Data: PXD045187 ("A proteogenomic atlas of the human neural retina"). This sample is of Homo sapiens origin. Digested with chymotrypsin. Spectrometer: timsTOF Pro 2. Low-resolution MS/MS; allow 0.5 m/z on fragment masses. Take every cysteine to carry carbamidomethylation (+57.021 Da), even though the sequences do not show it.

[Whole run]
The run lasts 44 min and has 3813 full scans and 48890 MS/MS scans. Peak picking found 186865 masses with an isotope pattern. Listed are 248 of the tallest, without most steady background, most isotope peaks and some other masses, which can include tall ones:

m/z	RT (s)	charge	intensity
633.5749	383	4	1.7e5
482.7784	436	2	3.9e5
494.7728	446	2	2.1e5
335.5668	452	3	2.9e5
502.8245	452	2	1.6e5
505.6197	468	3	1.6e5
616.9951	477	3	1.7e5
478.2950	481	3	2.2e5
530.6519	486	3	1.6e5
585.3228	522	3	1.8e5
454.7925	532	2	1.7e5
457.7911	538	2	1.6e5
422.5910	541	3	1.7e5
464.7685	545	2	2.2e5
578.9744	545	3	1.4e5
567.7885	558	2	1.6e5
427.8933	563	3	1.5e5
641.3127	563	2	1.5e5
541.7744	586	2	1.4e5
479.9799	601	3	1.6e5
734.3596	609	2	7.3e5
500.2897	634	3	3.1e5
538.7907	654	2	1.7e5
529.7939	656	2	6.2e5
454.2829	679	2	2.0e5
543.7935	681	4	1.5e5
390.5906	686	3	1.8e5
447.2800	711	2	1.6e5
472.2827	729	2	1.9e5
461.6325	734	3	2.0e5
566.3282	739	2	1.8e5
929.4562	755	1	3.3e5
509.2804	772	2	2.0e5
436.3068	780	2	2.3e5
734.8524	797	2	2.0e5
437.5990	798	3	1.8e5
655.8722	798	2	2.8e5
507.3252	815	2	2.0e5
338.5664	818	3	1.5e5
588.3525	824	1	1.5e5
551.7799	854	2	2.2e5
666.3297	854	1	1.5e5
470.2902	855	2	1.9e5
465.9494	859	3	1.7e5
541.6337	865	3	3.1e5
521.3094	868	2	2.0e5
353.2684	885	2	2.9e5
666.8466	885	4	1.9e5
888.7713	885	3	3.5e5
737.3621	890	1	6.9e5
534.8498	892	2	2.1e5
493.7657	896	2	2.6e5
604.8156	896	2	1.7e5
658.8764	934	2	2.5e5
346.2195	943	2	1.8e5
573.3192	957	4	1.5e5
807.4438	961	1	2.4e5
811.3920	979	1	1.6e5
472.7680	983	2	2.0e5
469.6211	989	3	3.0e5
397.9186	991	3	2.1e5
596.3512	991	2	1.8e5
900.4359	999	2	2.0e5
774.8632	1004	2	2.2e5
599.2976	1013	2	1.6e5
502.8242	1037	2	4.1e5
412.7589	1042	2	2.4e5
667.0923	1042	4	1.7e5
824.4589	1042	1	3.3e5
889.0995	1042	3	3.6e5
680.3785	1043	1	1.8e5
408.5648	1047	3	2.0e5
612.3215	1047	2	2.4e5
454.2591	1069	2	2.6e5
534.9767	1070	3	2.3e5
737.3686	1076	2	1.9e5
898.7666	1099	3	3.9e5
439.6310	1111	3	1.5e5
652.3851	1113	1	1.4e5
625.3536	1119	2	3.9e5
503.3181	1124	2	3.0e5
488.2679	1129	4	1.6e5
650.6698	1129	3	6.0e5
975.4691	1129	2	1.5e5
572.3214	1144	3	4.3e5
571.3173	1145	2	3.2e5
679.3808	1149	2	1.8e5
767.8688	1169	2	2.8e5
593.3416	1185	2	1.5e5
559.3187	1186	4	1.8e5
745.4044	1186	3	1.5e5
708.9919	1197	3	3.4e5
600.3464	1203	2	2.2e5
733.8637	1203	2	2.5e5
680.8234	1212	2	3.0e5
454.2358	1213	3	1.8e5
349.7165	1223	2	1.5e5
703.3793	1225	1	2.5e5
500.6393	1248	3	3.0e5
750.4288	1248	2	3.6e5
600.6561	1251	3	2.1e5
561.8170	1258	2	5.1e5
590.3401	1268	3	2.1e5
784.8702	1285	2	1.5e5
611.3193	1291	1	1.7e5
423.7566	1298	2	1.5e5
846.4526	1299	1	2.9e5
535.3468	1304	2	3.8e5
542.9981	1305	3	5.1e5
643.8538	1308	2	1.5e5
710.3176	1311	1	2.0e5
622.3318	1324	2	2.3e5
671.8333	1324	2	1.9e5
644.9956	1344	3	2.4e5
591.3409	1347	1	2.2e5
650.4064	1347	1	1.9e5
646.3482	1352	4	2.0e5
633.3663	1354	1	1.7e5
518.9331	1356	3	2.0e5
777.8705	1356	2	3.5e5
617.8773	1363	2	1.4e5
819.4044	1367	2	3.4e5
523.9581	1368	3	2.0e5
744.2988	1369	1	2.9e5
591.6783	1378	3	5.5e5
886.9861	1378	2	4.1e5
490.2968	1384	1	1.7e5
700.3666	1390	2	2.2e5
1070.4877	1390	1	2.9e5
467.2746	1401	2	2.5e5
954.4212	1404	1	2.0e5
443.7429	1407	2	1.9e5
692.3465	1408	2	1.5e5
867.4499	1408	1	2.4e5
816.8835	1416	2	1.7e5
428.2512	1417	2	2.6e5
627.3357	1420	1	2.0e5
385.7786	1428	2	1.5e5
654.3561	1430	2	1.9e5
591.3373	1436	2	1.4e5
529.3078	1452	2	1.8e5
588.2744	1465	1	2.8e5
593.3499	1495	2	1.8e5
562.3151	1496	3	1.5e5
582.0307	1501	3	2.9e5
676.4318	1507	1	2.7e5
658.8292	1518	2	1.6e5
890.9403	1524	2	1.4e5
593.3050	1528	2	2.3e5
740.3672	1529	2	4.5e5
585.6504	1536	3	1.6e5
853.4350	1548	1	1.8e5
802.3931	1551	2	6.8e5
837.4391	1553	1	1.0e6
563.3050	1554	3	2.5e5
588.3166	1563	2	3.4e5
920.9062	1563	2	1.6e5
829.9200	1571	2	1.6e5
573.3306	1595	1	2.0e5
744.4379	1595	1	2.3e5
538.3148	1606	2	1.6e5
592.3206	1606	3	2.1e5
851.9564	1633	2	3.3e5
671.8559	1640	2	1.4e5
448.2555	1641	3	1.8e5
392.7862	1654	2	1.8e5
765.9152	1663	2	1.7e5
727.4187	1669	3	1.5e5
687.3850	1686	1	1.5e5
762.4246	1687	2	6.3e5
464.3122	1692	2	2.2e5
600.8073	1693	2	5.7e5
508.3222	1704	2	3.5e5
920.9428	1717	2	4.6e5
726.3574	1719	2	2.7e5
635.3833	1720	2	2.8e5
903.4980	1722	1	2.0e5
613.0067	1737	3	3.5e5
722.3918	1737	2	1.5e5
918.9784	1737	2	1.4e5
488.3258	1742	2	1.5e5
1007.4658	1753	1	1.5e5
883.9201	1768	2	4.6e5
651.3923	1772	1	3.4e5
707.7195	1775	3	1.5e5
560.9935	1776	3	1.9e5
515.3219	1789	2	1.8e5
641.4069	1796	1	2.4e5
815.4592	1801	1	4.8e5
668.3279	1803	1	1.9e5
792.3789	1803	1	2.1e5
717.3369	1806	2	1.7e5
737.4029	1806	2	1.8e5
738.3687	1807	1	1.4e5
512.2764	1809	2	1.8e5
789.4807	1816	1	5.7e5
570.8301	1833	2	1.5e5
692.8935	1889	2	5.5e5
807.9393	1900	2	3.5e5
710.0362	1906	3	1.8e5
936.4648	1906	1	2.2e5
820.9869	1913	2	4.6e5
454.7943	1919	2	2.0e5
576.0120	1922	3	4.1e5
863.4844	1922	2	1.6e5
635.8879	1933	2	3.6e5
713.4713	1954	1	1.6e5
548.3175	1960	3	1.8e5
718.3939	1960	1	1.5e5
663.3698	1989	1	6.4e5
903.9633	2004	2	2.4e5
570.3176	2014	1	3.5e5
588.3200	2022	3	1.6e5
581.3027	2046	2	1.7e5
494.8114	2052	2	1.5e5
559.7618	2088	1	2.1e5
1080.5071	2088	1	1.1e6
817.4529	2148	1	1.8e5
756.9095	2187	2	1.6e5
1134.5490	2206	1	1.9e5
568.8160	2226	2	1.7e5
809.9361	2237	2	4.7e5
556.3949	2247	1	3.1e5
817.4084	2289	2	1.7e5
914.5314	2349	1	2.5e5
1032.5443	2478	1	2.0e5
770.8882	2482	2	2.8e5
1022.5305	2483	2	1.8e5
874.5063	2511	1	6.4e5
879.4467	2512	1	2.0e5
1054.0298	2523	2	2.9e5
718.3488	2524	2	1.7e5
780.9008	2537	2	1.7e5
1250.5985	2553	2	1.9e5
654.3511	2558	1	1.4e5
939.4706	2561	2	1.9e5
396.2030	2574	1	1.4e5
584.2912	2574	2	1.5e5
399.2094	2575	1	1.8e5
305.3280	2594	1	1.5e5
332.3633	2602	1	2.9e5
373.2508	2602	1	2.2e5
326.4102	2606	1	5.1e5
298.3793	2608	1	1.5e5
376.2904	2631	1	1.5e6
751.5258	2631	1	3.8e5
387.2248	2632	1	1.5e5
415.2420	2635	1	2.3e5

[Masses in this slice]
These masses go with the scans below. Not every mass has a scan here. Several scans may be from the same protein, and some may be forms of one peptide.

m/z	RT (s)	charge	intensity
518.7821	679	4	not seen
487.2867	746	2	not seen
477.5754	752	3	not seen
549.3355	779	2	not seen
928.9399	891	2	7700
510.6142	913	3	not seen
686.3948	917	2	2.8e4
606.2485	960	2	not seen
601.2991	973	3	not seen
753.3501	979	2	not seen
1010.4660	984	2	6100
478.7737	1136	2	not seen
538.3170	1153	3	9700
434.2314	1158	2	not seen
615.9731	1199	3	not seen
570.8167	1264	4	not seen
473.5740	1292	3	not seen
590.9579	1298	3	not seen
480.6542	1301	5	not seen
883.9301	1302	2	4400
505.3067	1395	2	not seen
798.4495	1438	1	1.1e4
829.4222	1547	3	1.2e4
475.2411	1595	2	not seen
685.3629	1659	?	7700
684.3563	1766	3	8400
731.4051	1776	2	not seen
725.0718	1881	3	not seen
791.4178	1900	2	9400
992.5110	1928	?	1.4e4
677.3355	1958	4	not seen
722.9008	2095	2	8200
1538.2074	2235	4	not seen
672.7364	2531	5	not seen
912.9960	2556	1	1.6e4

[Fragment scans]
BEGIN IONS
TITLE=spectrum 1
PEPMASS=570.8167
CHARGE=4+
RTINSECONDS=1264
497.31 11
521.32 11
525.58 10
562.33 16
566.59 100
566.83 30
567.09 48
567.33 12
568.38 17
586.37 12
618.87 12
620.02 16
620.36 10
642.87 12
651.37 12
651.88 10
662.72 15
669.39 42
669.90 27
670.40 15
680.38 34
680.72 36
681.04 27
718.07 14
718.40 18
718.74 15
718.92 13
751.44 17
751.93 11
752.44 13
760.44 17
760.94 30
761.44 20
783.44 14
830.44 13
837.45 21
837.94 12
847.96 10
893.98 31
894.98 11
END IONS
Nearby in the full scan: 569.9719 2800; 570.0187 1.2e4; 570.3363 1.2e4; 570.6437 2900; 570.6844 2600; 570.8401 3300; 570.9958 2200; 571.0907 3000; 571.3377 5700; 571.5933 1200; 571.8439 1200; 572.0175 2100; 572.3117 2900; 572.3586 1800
Putative peptide: KISEKEEVTTREVSGIKALY
ID confidence: 0.99
Runners-up: n/a
From: Lamin-B2 (LMNB2, Q03252)
Interpreted peaks:
566.59 precursor-H2O^4
669.39 y12^2
680.72 y18^3
893.98 b16^2
837.45 b15^2
751.44 y7
568.38 y10^2 or b5-H2O
783.44 y14^2
651.37 b11^2 or y17^3
586.37 b5
618.87 y11^2
847.96 y15^2

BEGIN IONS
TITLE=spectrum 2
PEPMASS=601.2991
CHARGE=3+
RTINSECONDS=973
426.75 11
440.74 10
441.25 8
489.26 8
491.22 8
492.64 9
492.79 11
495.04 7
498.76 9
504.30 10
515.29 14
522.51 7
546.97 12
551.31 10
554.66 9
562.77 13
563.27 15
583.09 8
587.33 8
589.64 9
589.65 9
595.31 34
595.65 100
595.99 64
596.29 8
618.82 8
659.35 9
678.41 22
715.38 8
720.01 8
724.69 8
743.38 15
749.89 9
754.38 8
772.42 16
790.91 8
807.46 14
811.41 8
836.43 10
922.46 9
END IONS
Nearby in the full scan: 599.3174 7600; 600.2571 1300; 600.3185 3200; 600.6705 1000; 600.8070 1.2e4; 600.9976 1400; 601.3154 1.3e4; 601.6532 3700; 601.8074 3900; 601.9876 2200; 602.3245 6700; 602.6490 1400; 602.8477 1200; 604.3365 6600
Putative peptide: EELRSQHDEQVRLY
ID confidence: 0.99
Runners-up: n/a
From: Lamin-B2 (LMNB2, Q03252)
Interpreted peaks:
595.65 precursor-H2O^3
678.41 y5
772.42 y12^2
743.38 b6
807.46 y6
562.77 b9^2
440.74 b7^2
922.46 y7
754.38 b12^2
489.26 b8-H2O^2

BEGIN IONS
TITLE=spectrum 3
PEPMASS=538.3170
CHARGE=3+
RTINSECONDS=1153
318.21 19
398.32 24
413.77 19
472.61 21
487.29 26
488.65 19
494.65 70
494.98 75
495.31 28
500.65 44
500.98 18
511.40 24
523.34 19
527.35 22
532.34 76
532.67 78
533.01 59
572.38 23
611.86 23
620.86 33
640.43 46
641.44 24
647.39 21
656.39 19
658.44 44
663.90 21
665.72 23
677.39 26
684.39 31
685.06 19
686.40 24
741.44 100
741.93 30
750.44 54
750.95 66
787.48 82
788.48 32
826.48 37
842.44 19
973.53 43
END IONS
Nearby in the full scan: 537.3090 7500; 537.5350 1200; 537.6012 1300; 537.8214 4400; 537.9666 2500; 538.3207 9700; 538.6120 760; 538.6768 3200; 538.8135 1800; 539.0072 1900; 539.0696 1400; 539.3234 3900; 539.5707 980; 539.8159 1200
Putative peptide: RKLLEGEEERLKL
ID confidence: 0.99
Runners-up: n/a
From: Lamin-B2 (LMNB2, Q03252) (or a close relative)
Interpreted peaks:
741.44 b12^2
787.48 y6
532.67 precursor-H2O^3
494.98 b12^3
640.43 b5
658.44 y5
973.53 y8
826.48 b7
620.86 b10^2
788.48 y6 13C
487.29 y8^2
677.39 b11^2
511.40 b4
398.32 b3
611.86 b10-H2O^2
413.77 b7^2

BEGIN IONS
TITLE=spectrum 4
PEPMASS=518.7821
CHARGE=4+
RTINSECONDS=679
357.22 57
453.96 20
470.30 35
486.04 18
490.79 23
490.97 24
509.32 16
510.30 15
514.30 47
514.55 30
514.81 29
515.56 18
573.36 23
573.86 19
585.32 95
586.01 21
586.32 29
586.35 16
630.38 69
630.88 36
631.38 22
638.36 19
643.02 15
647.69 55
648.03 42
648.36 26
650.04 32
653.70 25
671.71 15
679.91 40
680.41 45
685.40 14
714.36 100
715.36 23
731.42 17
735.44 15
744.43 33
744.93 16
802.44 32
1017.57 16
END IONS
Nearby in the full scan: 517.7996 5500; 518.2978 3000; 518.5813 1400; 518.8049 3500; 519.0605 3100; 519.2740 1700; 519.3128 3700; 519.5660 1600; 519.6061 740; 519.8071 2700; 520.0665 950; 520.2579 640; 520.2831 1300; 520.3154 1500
Putative peptide: RAELDEVNKSAKKREGEL
ID confidence: 0.99
Runners-up: n/a
From: Lamin-B2 (LMNB2, Q03252)
Interpreted peaks:
714.36 b6
585.32 b5
630.38 y11^2
357.22 b3
514.30 precursor-H2O^4
648.03 b17^3
679.91 y12^2
470.30 b4
744.43 y13^2
715.36 b6 13C
573.36 y10^2
490.79 b13^3 or y13-H2O^3
586.01 b15^3
453.96 y12^3
731.42 y6
509.32 y9^2
1017.57 y9
735.44 b13^2 or y13-H2O^2
671.71 b12^2

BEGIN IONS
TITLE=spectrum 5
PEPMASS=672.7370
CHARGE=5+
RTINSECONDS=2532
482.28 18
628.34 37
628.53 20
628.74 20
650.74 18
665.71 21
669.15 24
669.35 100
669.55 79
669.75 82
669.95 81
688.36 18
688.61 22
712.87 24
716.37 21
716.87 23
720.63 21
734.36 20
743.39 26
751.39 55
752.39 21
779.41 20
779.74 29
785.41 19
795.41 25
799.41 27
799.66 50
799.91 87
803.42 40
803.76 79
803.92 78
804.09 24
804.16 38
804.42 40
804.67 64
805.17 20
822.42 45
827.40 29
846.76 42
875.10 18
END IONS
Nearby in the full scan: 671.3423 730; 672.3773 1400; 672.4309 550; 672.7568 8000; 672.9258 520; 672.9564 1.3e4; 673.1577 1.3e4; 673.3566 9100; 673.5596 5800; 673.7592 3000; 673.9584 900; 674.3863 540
Putative peptide: [Gln->pyro-Glu]-QLSGLQKQASAAEDRIRELEEAMAGERDKF
ID confidence: 0.90
Runners-up: n/a
From: Lamin-B2 (LMNB2, Q03252)
Interpreted peaks:
669.35 precursor-H2O^5
751.39 y6
822.42 y7
803.42 b22^3
779.74 b21^3 or y20^3
752.39 y6 13C
734.36 y6-NH3
482.28 b5

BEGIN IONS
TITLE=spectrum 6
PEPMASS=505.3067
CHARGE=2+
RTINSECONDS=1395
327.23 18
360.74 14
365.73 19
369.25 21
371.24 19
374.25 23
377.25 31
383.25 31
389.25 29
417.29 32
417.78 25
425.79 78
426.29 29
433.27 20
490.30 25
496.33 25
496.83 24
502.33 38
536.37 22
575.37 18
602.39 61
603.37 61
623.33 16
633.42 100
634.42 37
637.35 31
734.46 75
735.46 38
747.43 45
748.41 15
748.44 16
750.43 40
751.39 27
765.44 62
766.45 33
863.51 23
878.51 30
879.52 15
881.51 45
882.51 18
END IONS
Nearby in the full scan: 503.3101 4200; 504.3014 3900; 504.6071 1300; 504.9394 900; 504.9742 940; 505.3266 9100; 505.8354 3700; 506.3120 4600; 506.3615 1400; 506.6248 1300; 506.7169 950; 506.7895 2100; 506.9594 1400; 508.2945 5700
Putative peptide: KFTPKYIL
ID confidence: 0.99
Runners-up: n/a
From: Lamin-B2 (LMNB2, Q03252)
Interpreted peaks:
633.42 y5
734.46 y6
765.44 b6
602.39 b5
747.43 b6-H2O
881.51 y7
735.46 y6 13C
634.42 y5 13C
766.45 b6 13C
377.25 b3
383.25 b6^2
878.51 b7
496.33 precursor-H2O^2
863.51 y7-H2O
536.37 y4
882.51 y7 13C
879.52 b7 13C

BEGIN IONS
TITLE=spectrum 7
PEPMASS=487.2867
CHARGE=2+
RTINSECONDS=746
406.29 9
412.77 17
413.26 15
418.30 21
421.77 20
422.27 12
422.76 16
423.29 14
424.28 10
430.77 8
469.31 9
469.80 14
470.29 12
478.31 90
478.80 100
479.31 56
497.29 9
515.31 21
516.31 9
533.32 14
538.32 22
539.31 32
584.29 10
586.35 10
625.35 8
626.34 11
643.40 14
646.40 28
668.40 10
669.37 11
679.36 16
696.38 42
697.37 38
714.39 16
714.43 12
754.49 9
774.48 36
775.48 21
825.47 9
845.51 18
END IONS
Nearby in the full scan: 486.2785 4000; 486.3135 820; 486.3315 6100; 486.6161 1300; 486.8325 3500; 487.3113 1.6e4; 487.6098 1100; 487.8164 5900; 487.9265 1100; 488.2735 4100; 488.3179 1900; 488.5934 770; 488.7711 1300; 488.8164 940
Putative peptide: QAKLDSAKL
ID confidence: 0.99
Runners-up: n/a
From: Lamin-B2 (LMNB2, Q03252)
Interpreted peaks:
478.31 precursor-H2O^2
696.38 b7-H2O
774.48 y7
539.31 b5-NH3
646.40 y6
538.32 b5-H2O
515.31 y5-H2O
418.30 y4
775.48 y7 13C
845.51 y8
714.39 b7
423.29 b4-H2O or y8^2
533.32 y5
643.40 b6
626.34 b6-NH3
825.47 b8-NH3
625.35 b6-H2O

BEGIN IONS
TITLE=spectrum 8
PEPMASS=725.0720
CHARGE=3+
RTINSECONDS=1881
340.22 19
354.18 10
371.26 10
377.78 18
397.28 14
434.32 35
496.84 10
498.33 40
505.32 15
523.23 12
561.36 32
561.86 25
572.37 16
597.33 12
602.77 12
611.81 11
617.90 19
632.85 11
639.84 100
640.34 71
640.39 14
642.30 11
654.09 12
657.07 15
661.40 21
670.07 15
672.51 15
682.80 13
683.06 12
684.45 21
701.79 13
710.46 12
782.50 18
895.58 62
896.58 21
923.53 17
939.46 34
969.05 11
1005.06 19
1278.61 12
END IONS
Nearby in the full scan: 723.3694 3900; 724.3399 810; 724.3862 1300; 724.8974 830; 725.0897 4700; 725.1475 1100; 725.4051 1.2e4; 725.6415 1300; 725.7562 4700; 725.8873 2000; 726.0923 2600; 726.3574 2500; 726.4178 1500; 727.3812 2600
Putative peptide: PLAVAAVMAAAAGSPLSLRPAPAA
ID confidence: 0.90
Runners-up: n/a
Interpreted peaks:
639.84 b15^2 or y14^2
895.58 y9 or b10
434.32 b5-H2O
782.50 y8
505.32 b6-H2O
523.23 b6
1278.61 y14 or b15
496.84 y10^2

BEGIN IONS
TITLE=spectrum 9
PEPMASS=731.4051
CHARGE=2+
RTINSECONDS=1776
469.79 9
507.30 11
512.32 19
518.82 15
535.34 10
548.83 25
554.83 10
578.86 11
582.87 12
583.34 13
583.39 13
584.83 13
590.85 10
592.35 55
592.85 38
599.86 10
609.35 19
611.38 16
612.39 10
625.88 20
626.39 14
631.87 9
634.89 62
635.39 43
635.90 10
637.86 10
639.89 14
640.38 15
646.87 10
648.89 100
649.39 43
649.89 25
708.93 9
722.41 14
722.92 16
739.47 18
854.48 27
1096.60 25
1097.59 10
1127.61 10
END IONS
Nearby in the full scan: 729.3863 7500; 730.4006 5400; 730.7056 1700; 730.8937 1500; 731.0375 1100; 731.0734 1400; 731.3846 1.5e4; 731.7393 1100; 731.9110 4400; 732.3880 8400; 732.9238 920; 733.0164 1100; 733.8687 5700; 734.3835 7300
Putative peptide: VAQGRVKDLESLF
ID confidence: 0.99
Runners-up: n/a
From: Lamin-B2 (LMNB2, Q03252)
Interpreted peaks:
648.89 b12^2
592.35 b11^2
854.48 b8
1096.60 b10
512.32 b5
739.47 b7
611.38 b6
583.34 a6 or b11-H2O^2
1097.59 b10 13C

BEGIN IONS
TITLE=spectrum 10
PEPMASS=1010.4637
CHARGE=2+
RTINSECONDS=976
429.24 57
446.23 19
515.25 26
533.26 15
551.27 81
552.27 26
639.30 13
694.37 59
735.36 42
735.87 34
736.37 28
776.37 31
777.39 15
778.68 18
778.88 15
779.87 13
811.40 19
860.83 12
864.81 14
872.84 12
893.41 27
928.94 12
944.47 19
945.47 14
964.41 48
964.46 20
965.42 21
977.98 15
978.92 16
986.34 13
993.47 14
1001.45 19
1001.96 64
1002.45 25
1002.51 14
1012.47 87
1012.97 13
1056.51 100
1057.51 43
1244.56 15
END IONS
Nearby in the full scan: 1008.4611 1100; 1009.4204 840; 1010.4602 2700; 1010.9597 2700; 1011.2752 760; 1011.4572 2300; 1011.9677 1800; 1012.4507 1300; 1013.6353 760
Putative peptide: YAQTSPQGMPQHPPAPQGQ
ID confidence: 0.90
Runners-up: n/a
From: Far upstream element-binding protein 1 (FUBP1, Q96AE4)
Interpreted peaks:
1056.51 y10
551.27 b5
1001.96 precursor-H2O^2
694.37 y7
429.24 y4
964.41 b9
1057.51 y10 13C
735.36 y14^2
776.37 b7
893.41 y17^2
552.27 b5 13C
446.23 b4-H2O
777.39 b7 13C
1244.56 y12
778.88 y15^2
533.26 b5-H2O

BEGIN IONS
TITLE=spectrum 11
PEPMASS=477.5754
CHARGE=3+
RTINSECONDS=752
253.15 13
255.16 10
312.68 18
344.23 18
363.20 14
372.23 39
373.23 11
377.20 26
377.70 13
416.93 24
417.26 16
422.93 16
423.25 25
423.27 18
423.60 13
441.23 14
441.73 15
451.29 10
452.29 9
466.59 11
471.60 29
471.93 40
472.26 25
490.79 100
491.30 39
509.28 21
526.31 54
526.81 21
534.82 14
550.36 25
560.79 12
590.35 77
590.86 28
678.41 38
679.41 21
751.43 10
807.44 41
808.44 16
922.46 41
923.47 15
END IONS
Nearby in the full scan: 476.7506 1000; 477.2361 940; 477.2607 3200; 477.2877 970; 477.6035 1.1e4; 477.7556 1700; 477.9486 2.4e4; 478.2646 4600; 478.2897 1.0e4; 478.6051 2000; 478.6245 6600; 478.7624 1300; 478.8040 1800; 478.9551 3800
Against scan 2, the neutral mass is about 371.17 Da lighter. Shared peaks include that scan's y5, y6 and y7. Shifted by that mass, divided by the ion's charge: scan 2's b6 to 372.23 (b3 here), b7^2 to 255.16 (b4^2 here), b9^2 to 377.20 (b6^2 here).
Putative peptide: RSQHDEQVRLY
ID confidence: 0.99
Runners-up: n/a
From: Lamin-B2 (LMNB2, Q03252)
Interpreted peaks:
490.79 b8^2
922.46 y7
807.44 y6
471.93 precursor-H2O^3
372.23 b3
678.41 y5
377.20 b6^2
550.36 y4
679.41 y5 13C
509.28 b4
344.23 a3
312.68 b5^2
808.44 y6 13C
923.47 y7 13C
441.23 b7^2
373.23 b3 13C
451.29 y3
255.16 b4^2

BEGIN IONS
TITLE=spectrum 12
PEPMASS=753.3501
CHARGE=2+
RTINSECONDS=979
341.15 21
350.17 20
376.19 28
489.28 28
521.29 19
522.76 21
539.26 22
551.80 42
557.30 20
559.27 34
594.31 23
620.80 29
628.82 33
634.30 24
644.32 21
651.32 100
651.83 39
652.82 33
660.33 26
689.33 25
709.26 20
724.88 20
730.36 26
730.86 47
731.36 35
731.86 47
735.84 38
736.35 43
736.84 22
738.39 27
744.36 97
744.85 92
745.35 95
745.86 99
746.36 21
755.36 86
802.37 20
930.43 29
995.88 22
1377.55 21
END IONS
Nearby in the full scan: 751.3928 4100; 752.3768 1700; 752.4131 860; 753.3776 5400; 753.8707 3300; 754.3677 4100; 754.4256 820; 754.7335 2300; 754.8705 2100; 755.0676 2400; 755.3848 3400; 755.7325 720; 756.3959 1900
Putative peptide: KNNSDKDQSLGNW
ID confidence: 0.99
Runners-up: n/a
From: Lamin-B2 (LMNB2, Q03252)
Interpreted peaks:
651.32 b12^2
744.36 precursor-H2O^2
559.27 b5
930.43 b8
489.28 y4
376.19 y3
689.33 y12^2
594.31 b11^2
522.76 y9-H2O^2
1377.55 y12
802.37 b7

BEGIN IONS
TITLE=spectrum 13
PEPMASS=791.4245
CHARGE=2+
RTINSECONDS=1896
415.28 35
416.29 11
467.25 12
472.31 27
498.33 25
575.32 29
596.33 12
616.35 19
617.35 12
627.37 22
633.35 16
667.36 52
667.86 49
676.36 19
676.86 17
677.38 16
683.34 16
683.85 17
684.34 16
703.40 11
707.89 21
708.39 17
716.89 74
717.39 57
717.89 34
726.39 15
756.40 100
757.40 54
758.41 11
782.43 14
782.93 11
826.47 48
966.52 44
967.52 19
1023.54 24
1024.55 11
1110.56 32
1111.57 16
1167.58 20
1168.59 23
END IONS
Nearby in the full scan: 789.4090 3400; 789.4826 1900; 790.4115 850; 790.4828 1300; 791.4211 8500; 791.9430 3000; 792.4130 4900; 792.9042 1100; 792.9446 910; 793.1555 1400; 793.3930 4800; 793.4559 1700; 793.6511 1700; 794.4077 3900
Putative peptide: RLEVEEPLGSGPSVL
ID confidence: 0.99
Runners-up: n/a
From: Lamin-B2 (LMNB2, Q03252)
Interpreted peaks:
756.40 b6
757.40 b6 13C
826.47 y9
966.52 b8
415.28 y4
1110.56 b10
472.31 y5
498.33 b4
1023.54 b9
627.37 b5
1167.58 b11
676.36 b13^2
616.35 y7
967.52 b8 13C
1111.57 b10 13C
782.43 precursor-H2O^2
416.29 y4 13C
1024.55 b9 13C

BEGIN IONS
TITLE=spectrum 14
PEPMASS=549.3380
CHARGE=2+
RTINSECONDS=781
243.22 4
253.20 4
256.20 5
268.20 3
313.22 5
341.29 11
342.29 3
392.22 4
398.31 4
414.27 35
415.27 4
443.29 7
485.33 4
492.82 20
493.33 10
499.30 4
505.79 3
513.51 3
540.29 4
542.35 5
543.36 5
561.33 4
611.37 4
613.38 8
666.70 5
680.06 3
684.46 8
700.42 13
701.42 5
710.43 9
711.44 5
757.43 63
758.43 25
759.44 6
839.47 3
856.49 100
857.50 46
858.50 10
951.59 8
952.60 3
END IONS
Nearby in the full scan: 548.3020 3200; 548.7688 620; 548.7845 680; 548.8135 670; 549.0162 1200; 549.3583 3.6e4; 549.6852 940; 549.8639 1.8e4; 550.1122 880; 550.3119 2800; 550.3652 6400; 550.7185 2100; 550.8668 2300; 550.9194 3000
Putative peptide: LKVGSAKPGLQ
ID confidence: 0.90
Runners-up: QLRSQPKKL, probability 0.05
More than one peptide fits the precursor and some of the fragments.
From: Carbonic anhydrase 2 (CA2, P00918)
Interpreted peaks (top candidate):
856.49 y9
757.43 y8
857.50 y9 13C
414.27 y4
758.43 y8 13C
492.82 y10^2
700.42 y7
341.29 b3
613.38 y6
684.46 b7
951.59 b10
542.35 y5
701.42 y7 13C
313.22 a3
415.27 y4 13C
398.31 b4
485.33 b5
952.60 b10 13C
839.47 y9-NH3

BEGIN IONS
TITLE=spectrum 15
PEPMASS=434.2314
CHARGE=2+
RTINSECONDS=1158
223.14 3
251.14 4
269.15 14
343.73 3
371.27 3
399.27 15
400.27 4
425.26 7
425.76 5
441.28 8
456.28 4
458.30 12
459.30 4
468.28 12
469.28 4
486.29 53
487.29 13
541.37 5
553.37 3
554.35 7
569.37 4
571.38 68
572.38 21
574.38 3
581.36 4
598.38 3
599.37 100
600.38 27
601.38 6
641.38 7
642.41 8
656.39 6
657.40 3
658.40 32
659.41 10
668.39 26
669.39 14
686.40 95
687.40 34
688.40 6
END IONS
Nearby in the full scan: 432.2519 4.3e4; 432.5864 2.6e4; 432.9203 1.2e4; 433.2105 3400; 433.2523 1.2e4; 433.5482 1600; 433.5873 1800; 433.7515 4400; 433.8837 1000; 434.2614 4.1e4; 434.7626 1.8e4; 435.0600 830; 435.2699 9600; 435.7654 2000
Putative peptide: RLESLSY
ID confidence: 0.99
Runners-up: n/a
From: Lamin-B2 (LMNB2, Q03252)
Interpreted peaks:
599.37 b5
686.40 b6
486.29 b4
687.40 b6 13C
600.38 b5 13C
668.39 b6-H2O
399.27 b3
269.15 y2
487.29 b4 13C
458.30 a4
468.28 b4-H2O
425.26 precursor-H2O^2
251.14 y2-H2O
400.27 b3 13C
581.36 b5-H2O
371.27 a3
598.38 y5

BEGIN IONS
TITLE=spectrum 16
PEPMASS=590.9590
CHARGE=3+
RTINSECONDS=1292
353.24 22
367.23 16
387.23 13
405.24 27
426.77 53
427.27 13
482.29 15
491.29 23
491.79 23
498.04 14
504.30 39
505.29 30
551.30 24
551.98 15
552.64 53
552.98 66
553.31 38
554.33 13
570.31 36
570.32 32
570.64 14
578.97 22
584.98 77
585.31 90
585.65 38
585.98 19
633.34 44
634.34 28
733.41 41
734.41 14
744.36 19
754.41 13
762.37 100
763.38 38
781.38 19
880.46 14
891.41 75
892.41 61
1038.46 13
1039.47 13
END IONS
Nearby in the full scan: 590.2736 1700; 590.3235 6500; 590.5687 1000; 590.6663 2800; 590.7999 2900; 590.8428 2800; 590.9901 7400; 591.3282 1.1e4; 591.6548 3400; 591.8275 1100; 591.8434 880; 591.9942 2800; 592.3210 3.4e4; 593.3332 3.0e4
Putative peptide: DFRKSVFEEEVRET
ID confidence: 0.99
Runners-up: n/a
From: Lamin-B2 (LMNB2, Q03252)
Interpreted peaks:
762.37 y6
585.31 precursor-H2O^3
891.41 y7
552.98 y13^3
633.34 y5
733.41 b6
504.30 y4
763.38 y6 13C
405.24 y3
551.30 b13^3
744.36 y6-H2O
367.23 b6^2
880.46 b7
734.41 b6 13C
1038.46 y8
387.23 y3-H2O

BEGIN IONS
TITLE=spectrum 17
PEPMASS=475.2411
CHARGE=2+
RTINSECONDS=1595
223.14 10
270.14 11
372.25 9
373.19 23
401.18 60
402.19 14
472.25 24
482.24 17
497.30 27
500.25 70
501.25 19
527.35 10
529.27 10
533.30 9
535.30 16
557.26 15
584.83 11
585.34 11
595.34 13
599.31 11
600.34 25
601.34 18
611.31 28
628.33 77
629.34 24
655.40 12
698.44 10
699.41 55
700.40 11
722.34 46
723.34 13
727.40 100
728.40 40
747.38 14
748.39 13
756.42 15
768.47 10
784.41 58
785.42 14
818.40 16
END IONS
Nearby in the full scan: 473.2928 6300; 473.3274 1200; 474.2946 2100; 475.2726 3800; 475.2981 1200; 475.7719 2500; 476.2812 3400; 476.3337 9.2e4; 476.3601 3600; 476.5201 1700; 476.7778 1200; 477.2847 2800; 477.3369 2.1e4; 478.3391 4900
Putative peptide: KVPDGMVGF
ID confidence: 0.99
Runners-up: n/a
From: Far upstream element-binding protein 1 (FUBP1, Q96AE4)
Interpreted peaks:
727.40 b7
628.33 b6
784.41 b8
722.34 y7
728.40 b7 13C
611.31 b6-NH3
497.30 b5
600.34 a6
629.34 b6 13C
756.42 a8
785.42 b8 13C
723.34 y7 13C
223.14 y2

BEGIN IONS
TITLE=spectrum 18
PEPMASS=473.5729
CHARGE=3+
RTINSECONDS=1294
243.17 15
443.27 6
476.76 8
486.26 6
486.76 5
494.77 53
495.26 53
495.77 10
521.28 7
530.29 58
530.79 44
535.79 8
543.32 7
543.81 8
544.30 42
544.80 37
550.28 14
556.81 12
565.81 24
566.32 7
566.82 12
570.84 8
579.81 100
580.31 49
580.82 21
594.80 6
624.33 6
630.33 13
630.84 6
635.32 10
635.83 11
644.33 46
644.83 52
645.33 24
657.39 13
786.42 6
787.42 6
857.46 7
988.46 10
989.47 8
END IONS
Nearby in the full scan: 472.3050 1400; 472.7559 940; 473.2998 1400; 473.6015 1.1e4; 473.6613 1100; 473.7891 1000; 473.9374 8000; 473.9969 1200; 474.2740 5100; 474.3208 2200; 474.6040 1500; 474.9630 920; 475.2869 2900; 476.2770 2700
Putative peptide: SDKRGLESDVAEL
ID confidence: 0.98
Runners-up: n/a
From: Lamin-B2 (LMNB2, Q03252)
Interpreted peaks:
579.81 b11^2
494.77 b9^2
644.33 b12^2
544.30 b5 or b10^2
243.17 y2-H2O
657.39 b6
988.46 b9
635.32 b12-H2O^2
570.84 b11-H2O^2
989.47 b9 13C
857.46 y8-H2O
786.42 b7

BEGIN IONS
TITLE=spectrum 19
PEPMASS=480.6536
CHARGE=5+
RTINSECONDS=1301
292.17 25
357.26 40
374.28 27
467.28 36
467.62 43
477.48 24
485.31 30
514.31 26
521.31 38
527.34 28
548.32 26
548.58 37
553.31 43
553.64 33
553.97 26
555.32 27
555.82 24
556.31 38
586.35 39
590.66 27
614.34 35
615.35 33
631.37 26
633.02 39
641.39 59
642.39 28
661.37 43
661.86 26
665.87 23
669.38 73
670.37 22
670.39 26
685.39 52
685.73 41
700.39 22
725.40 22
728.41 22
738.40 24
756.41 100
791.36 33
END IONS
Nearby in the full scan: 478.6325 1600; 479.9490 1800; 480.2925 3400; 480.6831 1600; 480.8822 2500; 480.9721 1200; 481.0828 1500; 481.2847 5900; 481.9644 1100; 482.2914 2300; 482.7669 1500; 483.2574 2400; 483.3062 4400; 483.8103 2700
Putative peptide: SRLQEKEELRELNDRLAHY
ID confidence: 0.99
Runners-up: n/a
From: Lamin-B2 (LMNB2, Q03252)
Interpreted peaks:
756.41 b12^2
641.39 y5-H2O
357.26 b3
614.34 b5
553.64 y13^3
485.31 b4
642.39 y5-H2O 13C
548.32 b9-H2O^2
725.40 b6-NH3

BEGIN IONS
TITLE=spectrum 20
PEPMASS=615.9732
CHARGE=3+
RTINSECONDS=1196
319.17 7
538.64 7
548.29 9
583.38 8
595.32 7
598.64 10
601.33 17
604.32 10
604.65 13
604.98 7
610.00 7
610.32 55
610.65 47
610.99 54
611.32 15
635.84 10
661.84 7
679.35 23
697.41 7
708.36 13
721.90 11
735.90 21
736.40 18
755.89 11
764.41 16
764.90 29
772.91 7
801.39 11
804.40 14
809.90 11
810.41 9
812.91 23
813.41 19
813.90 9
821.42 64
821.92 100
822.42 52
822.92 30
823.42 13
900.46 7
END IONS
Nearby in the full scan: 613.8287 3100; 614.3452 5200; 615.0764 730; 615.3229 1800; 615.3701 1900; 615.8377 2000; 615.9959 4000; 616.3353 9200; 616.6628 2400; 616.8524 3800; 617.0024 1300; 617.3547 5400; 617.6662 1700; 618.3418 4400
Putative peptide: VQLKNNSDKDQSLGNW
ID confidence: 0.99
Runners-up: n/a
From: Lamin-B2 (LMNB2, Q03252)
Interpreted peaks:
821.42 b15^2
610.32 precursor-H2O^3
679.35 b12^2 or b6-H2O
735.90 b13^2
764.41 b14^2
809.90 y14^2
635.84 b11^2
548.29 b15^3
583.38 b5
697.41 b6
319.17 y2

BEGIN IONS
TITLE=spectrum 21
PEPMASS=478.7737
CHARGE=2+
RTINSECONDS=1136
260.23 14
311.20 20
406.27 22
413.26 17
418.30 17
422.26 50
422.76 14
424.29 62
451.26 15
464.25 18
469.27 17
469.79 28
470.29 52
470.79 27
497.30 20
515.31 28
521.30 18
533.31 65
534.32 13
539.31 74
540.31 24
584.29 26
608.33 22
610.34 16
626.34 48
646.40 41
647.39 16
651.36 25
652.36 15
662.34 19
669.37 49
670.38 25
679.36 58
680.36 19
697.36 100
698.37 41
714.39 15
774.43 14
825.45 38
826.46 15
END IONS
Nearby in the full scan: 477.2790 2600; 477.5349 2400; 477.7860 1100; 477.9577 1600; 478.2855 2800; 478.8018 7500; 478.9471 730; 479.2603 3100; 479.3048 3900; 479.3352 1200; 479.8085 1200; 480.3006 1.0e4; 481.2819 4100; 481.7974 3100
Compared with scan 7, the neutral mass is about 17.03 Da lighter. Shared peaks include that scan's y4, y5, y6 and y7. Shifted by that mass: scan 7's b6 to 626.34, b7 to 697.36.
Putative peptide: [Gln->pyro-Glu]-QAKLDSAKL
ID confidence: 0.99
Runners-up: n/a
From: Lamin-B2 (LMNB2, Q03252)
Interpreted peaks:
697.36 b7
539.31 b5
533.31 y5
424.29 b4
679.36 b7-H2O
626.34 b6
698.37 b7 13C
646.40 y6
825.45 b8
469.79 precursor-H2O^2
515.31 y5-H2O
540.31 b5 13C
608.33 b6-H2O
406.27 b4-H2O
311.20 b3
521.30 b5-H2O
418.30 y4
647.39 y6 13C
826.46 b8 13C
260.23 y2
774.43 y7
534.32 y5 13C

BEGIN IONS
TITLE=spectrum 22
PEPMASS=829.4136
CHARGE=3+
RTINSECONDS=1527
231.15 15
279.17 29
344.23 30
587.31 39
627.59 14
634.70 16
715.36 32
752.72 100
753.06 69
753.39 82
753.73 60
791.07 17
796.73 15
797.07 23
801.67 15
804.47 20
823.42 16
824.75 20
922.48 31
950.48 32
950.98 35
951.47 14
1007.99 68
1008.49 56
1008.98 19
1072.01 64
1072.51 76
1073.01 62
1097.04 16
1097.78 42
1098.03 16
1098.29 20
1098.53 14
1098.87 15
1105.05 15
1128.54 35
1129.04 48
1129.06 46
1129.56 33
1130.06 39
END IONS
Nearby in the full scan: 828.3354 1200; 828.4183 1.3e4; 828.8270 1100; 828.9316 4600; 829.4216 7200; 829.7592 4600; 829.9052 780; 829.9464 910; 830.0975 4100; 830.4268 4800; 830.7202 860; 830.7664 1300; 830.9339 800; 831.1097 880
Putative peptide: VMIQDGPQNTGADKPLRITGDPY
ID confidence: 0.90
Runners-up: n/a
From: Far upstream element-binding protein 1 (FUBP1, Q96AE4)
Interpreted peaks:
752.72 y14^2
1072.51 y20^2
1007.99 y19^2
1129.04 y21^2
587.31 b5
715.36 y20^3
950.48 y18^2
344.23 b3
279.17 y2
804.47 y7-NH3
823.42 precursor-H2O^3
1105.05 b21^2
796.73 y22^3
231.15 b2

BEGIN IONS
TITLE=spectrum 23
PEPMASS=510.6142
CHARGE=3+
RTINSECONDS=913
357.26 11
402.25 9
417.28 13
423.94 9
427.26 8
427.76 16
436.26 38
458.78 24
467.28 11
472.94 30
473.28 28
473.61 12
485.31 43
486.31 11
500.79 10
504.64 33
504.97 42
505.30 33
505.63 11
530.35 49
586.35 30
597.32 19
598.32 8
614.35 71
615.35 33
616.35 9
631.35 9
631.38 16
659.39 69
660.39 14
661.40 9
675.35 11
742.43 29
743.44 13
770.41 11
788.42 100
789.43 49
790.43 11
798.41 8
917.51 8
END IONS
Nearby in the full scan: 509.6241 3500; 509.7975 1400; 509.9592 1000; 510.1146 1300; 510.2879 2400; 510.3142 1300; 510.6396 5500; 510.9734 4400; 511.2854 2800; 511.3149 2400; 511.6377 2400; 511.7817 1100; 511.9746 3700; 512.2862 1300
Against scan 19, this peptide measures about 869.41 Da lighter. Recurring here: scan 19's b3, b4 and b5.
Putative peptide: SRLQEKEELREL
ID confidence: 0.99
Runners-up: n/a
From: Lamin-B2 (LMNB2, Q03252) (or a close relative)
Interpreted peaks:
788.42 y6
614.35 b5
659.39 y5
789.43 y6 13C
530.35 y4
485.31 b4
504.97 precursor-H2O^3
436.26 b7^2
615.35 b5 13C
586.35 a5
742.43 b6
458.78 y7^2
597.32 b5-NH3
660.39 y5 13C
743.44 b6 13C
417.28 y3
357.26 b3
467.28 b4-H2O or b11^3
486.31 b4 13C
770.41 y6-H2O
500.79 b8^2
427.26 b7-H2O^2
598.32 b5-NH3 13C

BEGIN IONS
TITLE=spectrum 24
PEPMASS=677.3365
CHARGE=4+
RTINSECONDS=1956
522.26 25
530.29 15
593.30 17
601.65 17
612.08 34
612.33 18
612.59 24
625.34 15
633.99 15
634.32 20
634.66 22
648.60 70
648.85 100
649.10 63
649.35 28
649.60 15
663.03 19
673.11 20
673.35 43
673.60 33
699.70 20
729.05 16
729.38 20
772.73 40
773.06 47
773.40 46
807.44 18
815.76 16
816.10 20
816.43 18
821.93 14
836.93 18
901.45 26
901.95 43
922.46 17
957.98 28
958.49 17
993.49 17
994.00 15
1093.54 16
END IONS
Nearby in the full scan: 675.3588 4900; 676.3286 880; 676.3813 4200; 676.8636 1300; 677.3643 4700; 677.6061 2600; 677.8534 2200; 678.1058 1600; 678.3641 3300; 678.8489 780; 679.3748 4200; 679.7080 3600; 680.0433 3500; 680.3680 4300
Putative peptide: DFKMAQALEELRSQHDEQVRLY
ID confidence: 0.99
Runners-up: n/a
From: Lamin-B2 (LMNB2, Q03252)
Interpreted peaks:
772.73 y12^2 or y19^3
957.98 y15^2
901.45 y14^2
522.26 b4
729.38 y18^3
673.11 precursor-H2O^4
807.44 y6
836.93 y13^2
993.49 y16^2
922.46 y7
593.30 b5
1093.54 y18^2
530.29 y8^2

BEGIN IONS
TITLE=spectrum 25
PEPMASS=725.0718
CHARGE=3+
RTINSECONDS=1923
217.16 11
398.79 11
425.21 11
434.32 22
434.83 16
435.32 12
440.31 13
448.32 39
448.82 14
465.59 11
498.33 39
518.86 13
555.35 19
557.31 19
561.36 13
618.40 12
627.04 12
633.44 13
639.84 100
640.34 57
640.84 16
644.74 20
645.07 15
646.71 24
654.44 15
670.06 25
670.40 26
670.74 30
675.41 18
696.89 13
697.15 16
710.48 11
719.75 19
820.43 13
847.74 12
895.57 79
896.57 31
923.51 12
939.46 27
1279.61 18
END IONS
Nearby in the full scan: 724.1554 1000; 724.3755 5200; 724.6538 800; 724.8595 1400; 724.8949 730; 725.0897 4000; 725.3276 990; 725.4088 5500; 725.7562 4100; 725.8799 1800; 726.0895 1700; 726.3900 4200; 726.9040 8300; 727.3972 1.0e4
Putative peptide: REFSDFIRVQLISGPPAKL
ID confidence: 0.45
Runners-up: n/a
From: Structural maintenance of chromosomes flexible hinge domain-containing protein 1 (SMCHD1, A6NHR9), if the peptide is right
Interpreted peaks:
639.84 b10^2 or y12^2
895.57 y9 or b7
448.32 y9^2 or b7^2
618.40 b5-NH3
217.16 b3^2

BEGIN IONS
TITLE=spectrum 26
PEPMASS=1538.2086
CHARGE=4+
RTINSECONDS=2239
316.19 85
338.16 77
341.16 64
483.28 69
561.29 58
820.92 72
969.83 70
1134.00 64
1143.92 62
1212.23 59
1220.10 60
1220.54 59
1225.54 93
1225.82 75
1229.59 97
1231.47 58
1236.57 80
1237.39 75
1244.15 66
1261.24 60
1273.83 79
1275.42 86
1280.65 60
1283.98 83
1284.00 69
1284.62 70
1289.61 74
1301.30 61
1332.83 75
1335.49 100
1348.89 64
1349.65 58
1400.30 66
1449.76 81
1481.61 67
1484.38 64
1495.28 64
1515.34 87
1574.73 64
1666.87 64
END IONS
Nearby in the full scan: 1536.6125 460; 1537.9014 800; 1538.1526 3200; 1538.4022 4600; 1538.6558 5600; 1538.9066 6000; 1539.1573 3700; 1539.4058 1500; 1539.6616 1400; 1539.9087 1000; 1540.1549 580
Putative peptide: unidentified

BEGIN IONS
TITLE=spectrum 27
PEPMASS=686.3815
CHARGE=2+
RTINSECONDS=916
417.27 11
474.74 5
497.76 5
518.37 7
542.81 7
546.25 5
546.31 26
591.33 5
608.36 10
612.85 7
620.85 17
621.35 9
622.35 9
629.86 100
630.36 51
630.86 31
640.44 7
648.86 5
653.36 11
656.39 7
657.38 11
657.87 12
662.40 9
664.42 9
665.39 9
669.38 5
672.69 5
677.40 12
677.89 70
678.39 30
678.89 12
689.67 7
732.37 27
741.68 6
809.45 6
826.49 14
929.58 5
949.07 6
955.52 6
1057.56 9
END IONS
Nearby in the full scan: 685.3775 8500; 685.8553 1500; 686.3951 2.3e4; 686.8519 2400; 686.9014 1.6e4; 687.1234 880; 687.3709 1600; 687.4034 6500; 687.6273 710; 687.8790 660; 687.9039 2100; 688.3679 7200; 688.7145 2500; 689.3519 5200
Compared with scan 3, the neutral mass is about 241.18 Da lighter. Shared peaks include that scan's b5, b7 and b10^2. Moved by the same mass: that scan's y5 to 417.27 (y3 here), y6 to 546.31 (y4 here), y8 to 732.37 (y6 here).
Putative peptide: RKLLEGEEERL
ID confidence: 0.99
Runners-up: n/a
From: Lamin-B2 (LMNB2, Q03252) (or a close relative)
Interpreted peaks:
732.37 y6
546.31 y4
620.85 b10^2
826.49 b7
677.40 precursor-H2O^2
417.27 y3
657.38 y5-H2O
608.36 y10^2
622.35 b5-H2O
542.81 b9^2
640.44 b5
809.45 b7-NH3
955.52 b8
669.38 a6

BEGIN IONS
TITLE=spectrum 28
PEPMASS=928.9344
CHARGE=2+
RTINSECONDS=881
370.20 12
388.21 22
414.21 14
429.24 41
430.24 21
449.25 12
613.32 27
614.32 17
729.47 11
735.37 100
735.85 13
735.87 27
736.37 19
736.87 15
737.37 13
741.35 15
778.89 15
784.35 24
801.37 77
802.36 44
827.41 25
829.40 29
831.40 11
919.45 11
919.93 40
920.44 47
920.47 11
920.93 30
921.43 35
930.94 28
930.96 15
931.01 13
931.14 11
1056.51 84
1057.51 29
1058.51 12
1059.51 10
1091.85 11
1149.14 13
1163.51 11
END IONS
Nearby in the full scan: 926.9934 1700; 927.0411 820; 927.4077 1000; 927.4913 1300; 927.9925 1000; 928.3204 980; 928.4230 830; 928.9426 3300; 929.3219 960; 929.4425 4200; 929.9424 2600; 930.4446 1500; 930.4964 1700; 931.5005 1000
Relative to scan 10, the neutral mass is about 163.06 Da lighter. Recurring here: scan 10's y4, y10, y14^2 and y15^2. Moved by the same mass: that scan's b5 to 388.21 (b4 here), b7 to 613.32 (b6 here), b9 to 801.37 (b8 here).
Putative peptide: AQTSPQGMPQHPPAPQGQ
ID confidence: 0.99
Runners-up: n/a
From: Far upstream element-binding protein 1 (FUBP1, Q96AE4)
Interpreted peaks:
735.37 y14^2
1056.51 y10
801.37 b8
802.36 b8 13C
429.24 y4
919.93 precursor-H2O^2
1057.51 y10 13C
829.40 y16^2
613.32 b6
827.41 b16^2
784.35 b8-NH3
388.21 b4
778.89 y15^2
370.20 b4-H2O
831.40 y8
1163.51 b11

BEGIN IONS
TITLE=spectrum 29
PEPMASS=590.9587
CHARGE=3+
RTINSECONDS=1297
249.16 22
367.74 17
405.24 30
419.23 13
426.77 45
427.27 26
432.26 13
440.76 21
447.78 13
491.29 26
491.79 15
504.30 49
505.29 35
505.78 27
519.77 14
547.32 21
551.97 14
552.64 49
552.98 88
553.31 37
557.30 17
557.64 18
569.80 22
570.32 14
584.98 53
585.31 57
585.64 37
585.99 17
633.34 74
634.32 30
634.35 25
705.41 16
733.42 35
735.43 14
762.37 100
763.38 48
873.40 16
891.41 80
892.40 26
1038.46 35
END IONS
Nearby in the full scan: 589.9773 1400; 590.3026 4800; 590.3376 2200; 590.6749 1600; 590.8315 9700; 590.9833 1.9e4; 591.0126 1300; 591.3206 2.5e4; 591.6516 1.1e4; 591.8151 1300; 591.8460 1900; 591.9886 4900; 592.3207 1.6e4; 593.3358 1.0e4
Same precursor as scan 16 and at about the same time. The peaks in common include that scan's b6, y3, y4, y5, y6, y7, y8 and y13^3.
Putative peptide: DFRKSVFEEEVRET
ID confidence: 0.99
Runners-up: n/a
From: Lamin-B2 (LMNB2, Q03252)
Interpreted peaks:
762.37 y6
552.98 y13^3
891.41 y7
633.34 y5
585.31 precursor-H2O^3
504.30 y4
763.38 y6 13C
733.42 b6
1038.46 y8
405.24 y3
892.40 y7 13C
249.16 y2
440.76 b7^2
547.32 b4
705.41 a6
873.40 y7-H2O
519.77 y8^2
419.23 b3

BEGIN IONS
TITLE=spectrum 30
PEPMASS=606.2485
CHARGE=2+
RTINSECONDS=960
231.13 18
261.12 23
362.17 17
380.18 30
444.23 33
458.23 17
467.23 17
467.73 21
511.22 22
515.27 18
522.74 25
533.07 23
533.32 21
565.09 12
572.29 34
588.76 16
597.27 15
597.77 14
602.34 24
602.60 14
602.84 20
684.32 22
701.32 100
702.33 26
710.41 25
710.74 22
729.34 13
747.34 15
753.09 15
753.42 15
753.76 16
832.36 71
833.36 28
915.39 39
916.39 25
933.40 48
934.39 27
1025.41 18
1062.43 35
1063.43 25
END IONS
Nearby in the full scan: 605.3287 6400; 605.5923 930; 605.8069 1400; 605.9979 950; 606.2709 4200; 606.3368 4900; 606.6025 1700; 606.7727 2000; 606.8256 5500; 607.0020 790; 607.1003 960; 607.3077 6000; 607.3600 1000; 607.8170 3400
Putative peptide: DAKEQEMTEM
ID confidence: 0.99
Runners-up: n/a
From: Lamin-B2 (LMNB2, Q03252)
Interpreted peaks:
701.32 b6
832.36 b7
933.40 b8
915.39 b8-H2O
1062.43 b9
572.29 b5
444.23 b4
380.18 y3
833.36 b7 13C
934.39 b8 13C
702.33 b6 13C
1063.43 b9 13C
261.12 y2-H2O
511.22 y4
684.32 b6-NH3
1025.41 y8
467.23 b8^2
362.17 y3-H2O
597.27 precursor-H2O^2

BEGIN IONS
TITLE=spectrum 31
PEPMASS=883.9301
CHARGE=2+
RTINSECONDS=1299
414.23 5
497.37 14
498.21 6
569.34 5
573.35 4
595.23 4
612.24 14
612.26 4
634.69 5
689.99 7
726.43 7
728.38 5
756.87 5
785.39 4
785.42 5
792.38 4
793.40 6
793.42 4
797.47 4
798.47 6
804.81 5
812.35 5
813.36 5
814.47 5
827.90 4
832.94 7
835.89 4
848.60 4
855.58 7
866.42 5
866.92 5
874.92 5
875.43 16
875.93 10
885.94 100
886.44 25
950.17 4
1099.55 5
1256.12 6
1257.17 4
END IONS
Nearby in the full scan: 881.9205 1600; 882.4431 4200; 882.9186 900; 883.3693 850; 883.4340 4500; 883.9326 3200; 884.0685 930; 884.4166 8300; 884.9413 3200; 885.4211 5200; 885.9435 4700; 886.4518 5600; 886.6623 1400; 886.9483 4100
Putative peptide: IAAKIGGDAGTSLNSNDY
ID confidence: 0.90
Runners-up: n/a
From: Far upstream element-binding protein 1 (FUBP1, Q96AE4)
Interpreted peaks:
497.37 b5
612.24 y5
726.43 b8
498.21 y4
874.92 precursor-H2O^2
812.35 y7
595.23 y5-NH3
797.47 b9

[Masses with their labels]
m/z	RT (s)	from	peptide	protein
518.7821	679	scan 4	RAELDEVNKSAKKREGEL	LMNB2
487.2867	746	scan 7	QAKLDSAKL	LMNB2
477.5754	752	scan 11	RSQHDEQVRLY	LMNB2
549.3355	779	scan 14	LKVGSAKPGLQ	CA2
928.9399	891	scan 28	AQTSPQGMPQHPPAPQGQ	FUBP1
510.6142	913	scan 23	SRLQEKEELREL	LMNB2 (or a close relative)
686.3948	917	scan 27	RKLLEGEEERL	LMNB2 (or a close relative)
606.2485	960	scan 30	DAKEQEMTEM	LMNB2
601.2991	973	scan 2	EELRSQHDEQVRLY	LMNB2
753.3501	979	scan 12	KNNSDKDQSLGNW	LMNB2
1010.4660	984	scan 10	YAQTSPQGMPQHPPAPQGQ	FUBP1
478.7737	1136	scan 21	[Gln->pyro-Glu]-QAKLDSAKL	LMNB2
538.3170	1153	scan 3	RKLLEGEEERLKL	LMNB2 (or a close relative)
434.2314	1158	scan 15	RLESLSY	LMNB2
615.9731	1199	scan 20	VQLKNNSDKDQSLGNW	LMNB2
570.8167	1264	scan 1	KISEKEEVTTREVSGIKALY	LMNB2
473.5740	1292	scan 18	SDKRGLESDVAEL	LMNB2
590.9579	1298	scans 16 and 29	DFRKSVFEEEVRET	LMNB2
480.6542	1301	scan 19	SRLQEKEELRELNDRLAHY	LMNB2
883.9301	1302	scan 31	IAAKIGGDAGTSLNSNDY	FUBP1
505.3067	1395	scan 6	KFTPKYIL	LMNB2
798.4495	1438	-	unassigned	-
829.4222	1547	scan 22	VMIQDGPQNTGADKPLRITGDPY	FUBP1
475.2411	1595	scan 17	KVPDGMVGF	FUBP1
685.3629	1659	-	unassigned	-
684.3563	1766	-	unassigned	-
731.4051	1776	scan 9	VAQGRVKDLESLF	LMNB2
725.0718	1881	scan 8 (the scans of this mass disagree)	PLAVAAVMAAAAGSPLSLRPAPAA	-
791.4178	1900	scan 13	RLEVEEPLGSGPSVL	LMNB2
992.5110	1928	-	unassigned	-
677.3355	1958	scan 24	DFKMAQALEELRSQHDEQVRLY	LMNB2
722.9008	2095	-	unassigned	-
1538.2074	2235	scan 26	unassigned	-
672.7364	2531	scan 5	[Gln->pyro-Glu]-QLSGLQKQASAAEDRIRELEEAMAGERDKF	LMNB2
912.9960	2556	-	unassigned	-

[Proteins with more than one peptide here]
- Scans 1, 2, 3, 4, 5, 6, 7, 9, 11, 12, 13, 15, 16, 18, 19, 20, 21, 23, 24, 27, 29 and 30: 20 peptides of Lamin-B2 (LMNB2, Q03252). These scans cover residues 42-60, 77-96, 125-142, 144-156, 168-180, 220-233, 253-274, 283-291, 313-349, 354-363, 392-404, 438-452, 486-501 and 516-523 of its 620 residues. 3 of the peptides could also come from a close relative.
- Scans 10, 17, 22, 28 and 31: 5 peptides of Far upstream element-binding protein 1 (FUBP1, Q96AE4). These scans cover residues 41-58, 106-114, 220-242 and 626-644 of its 644 residues.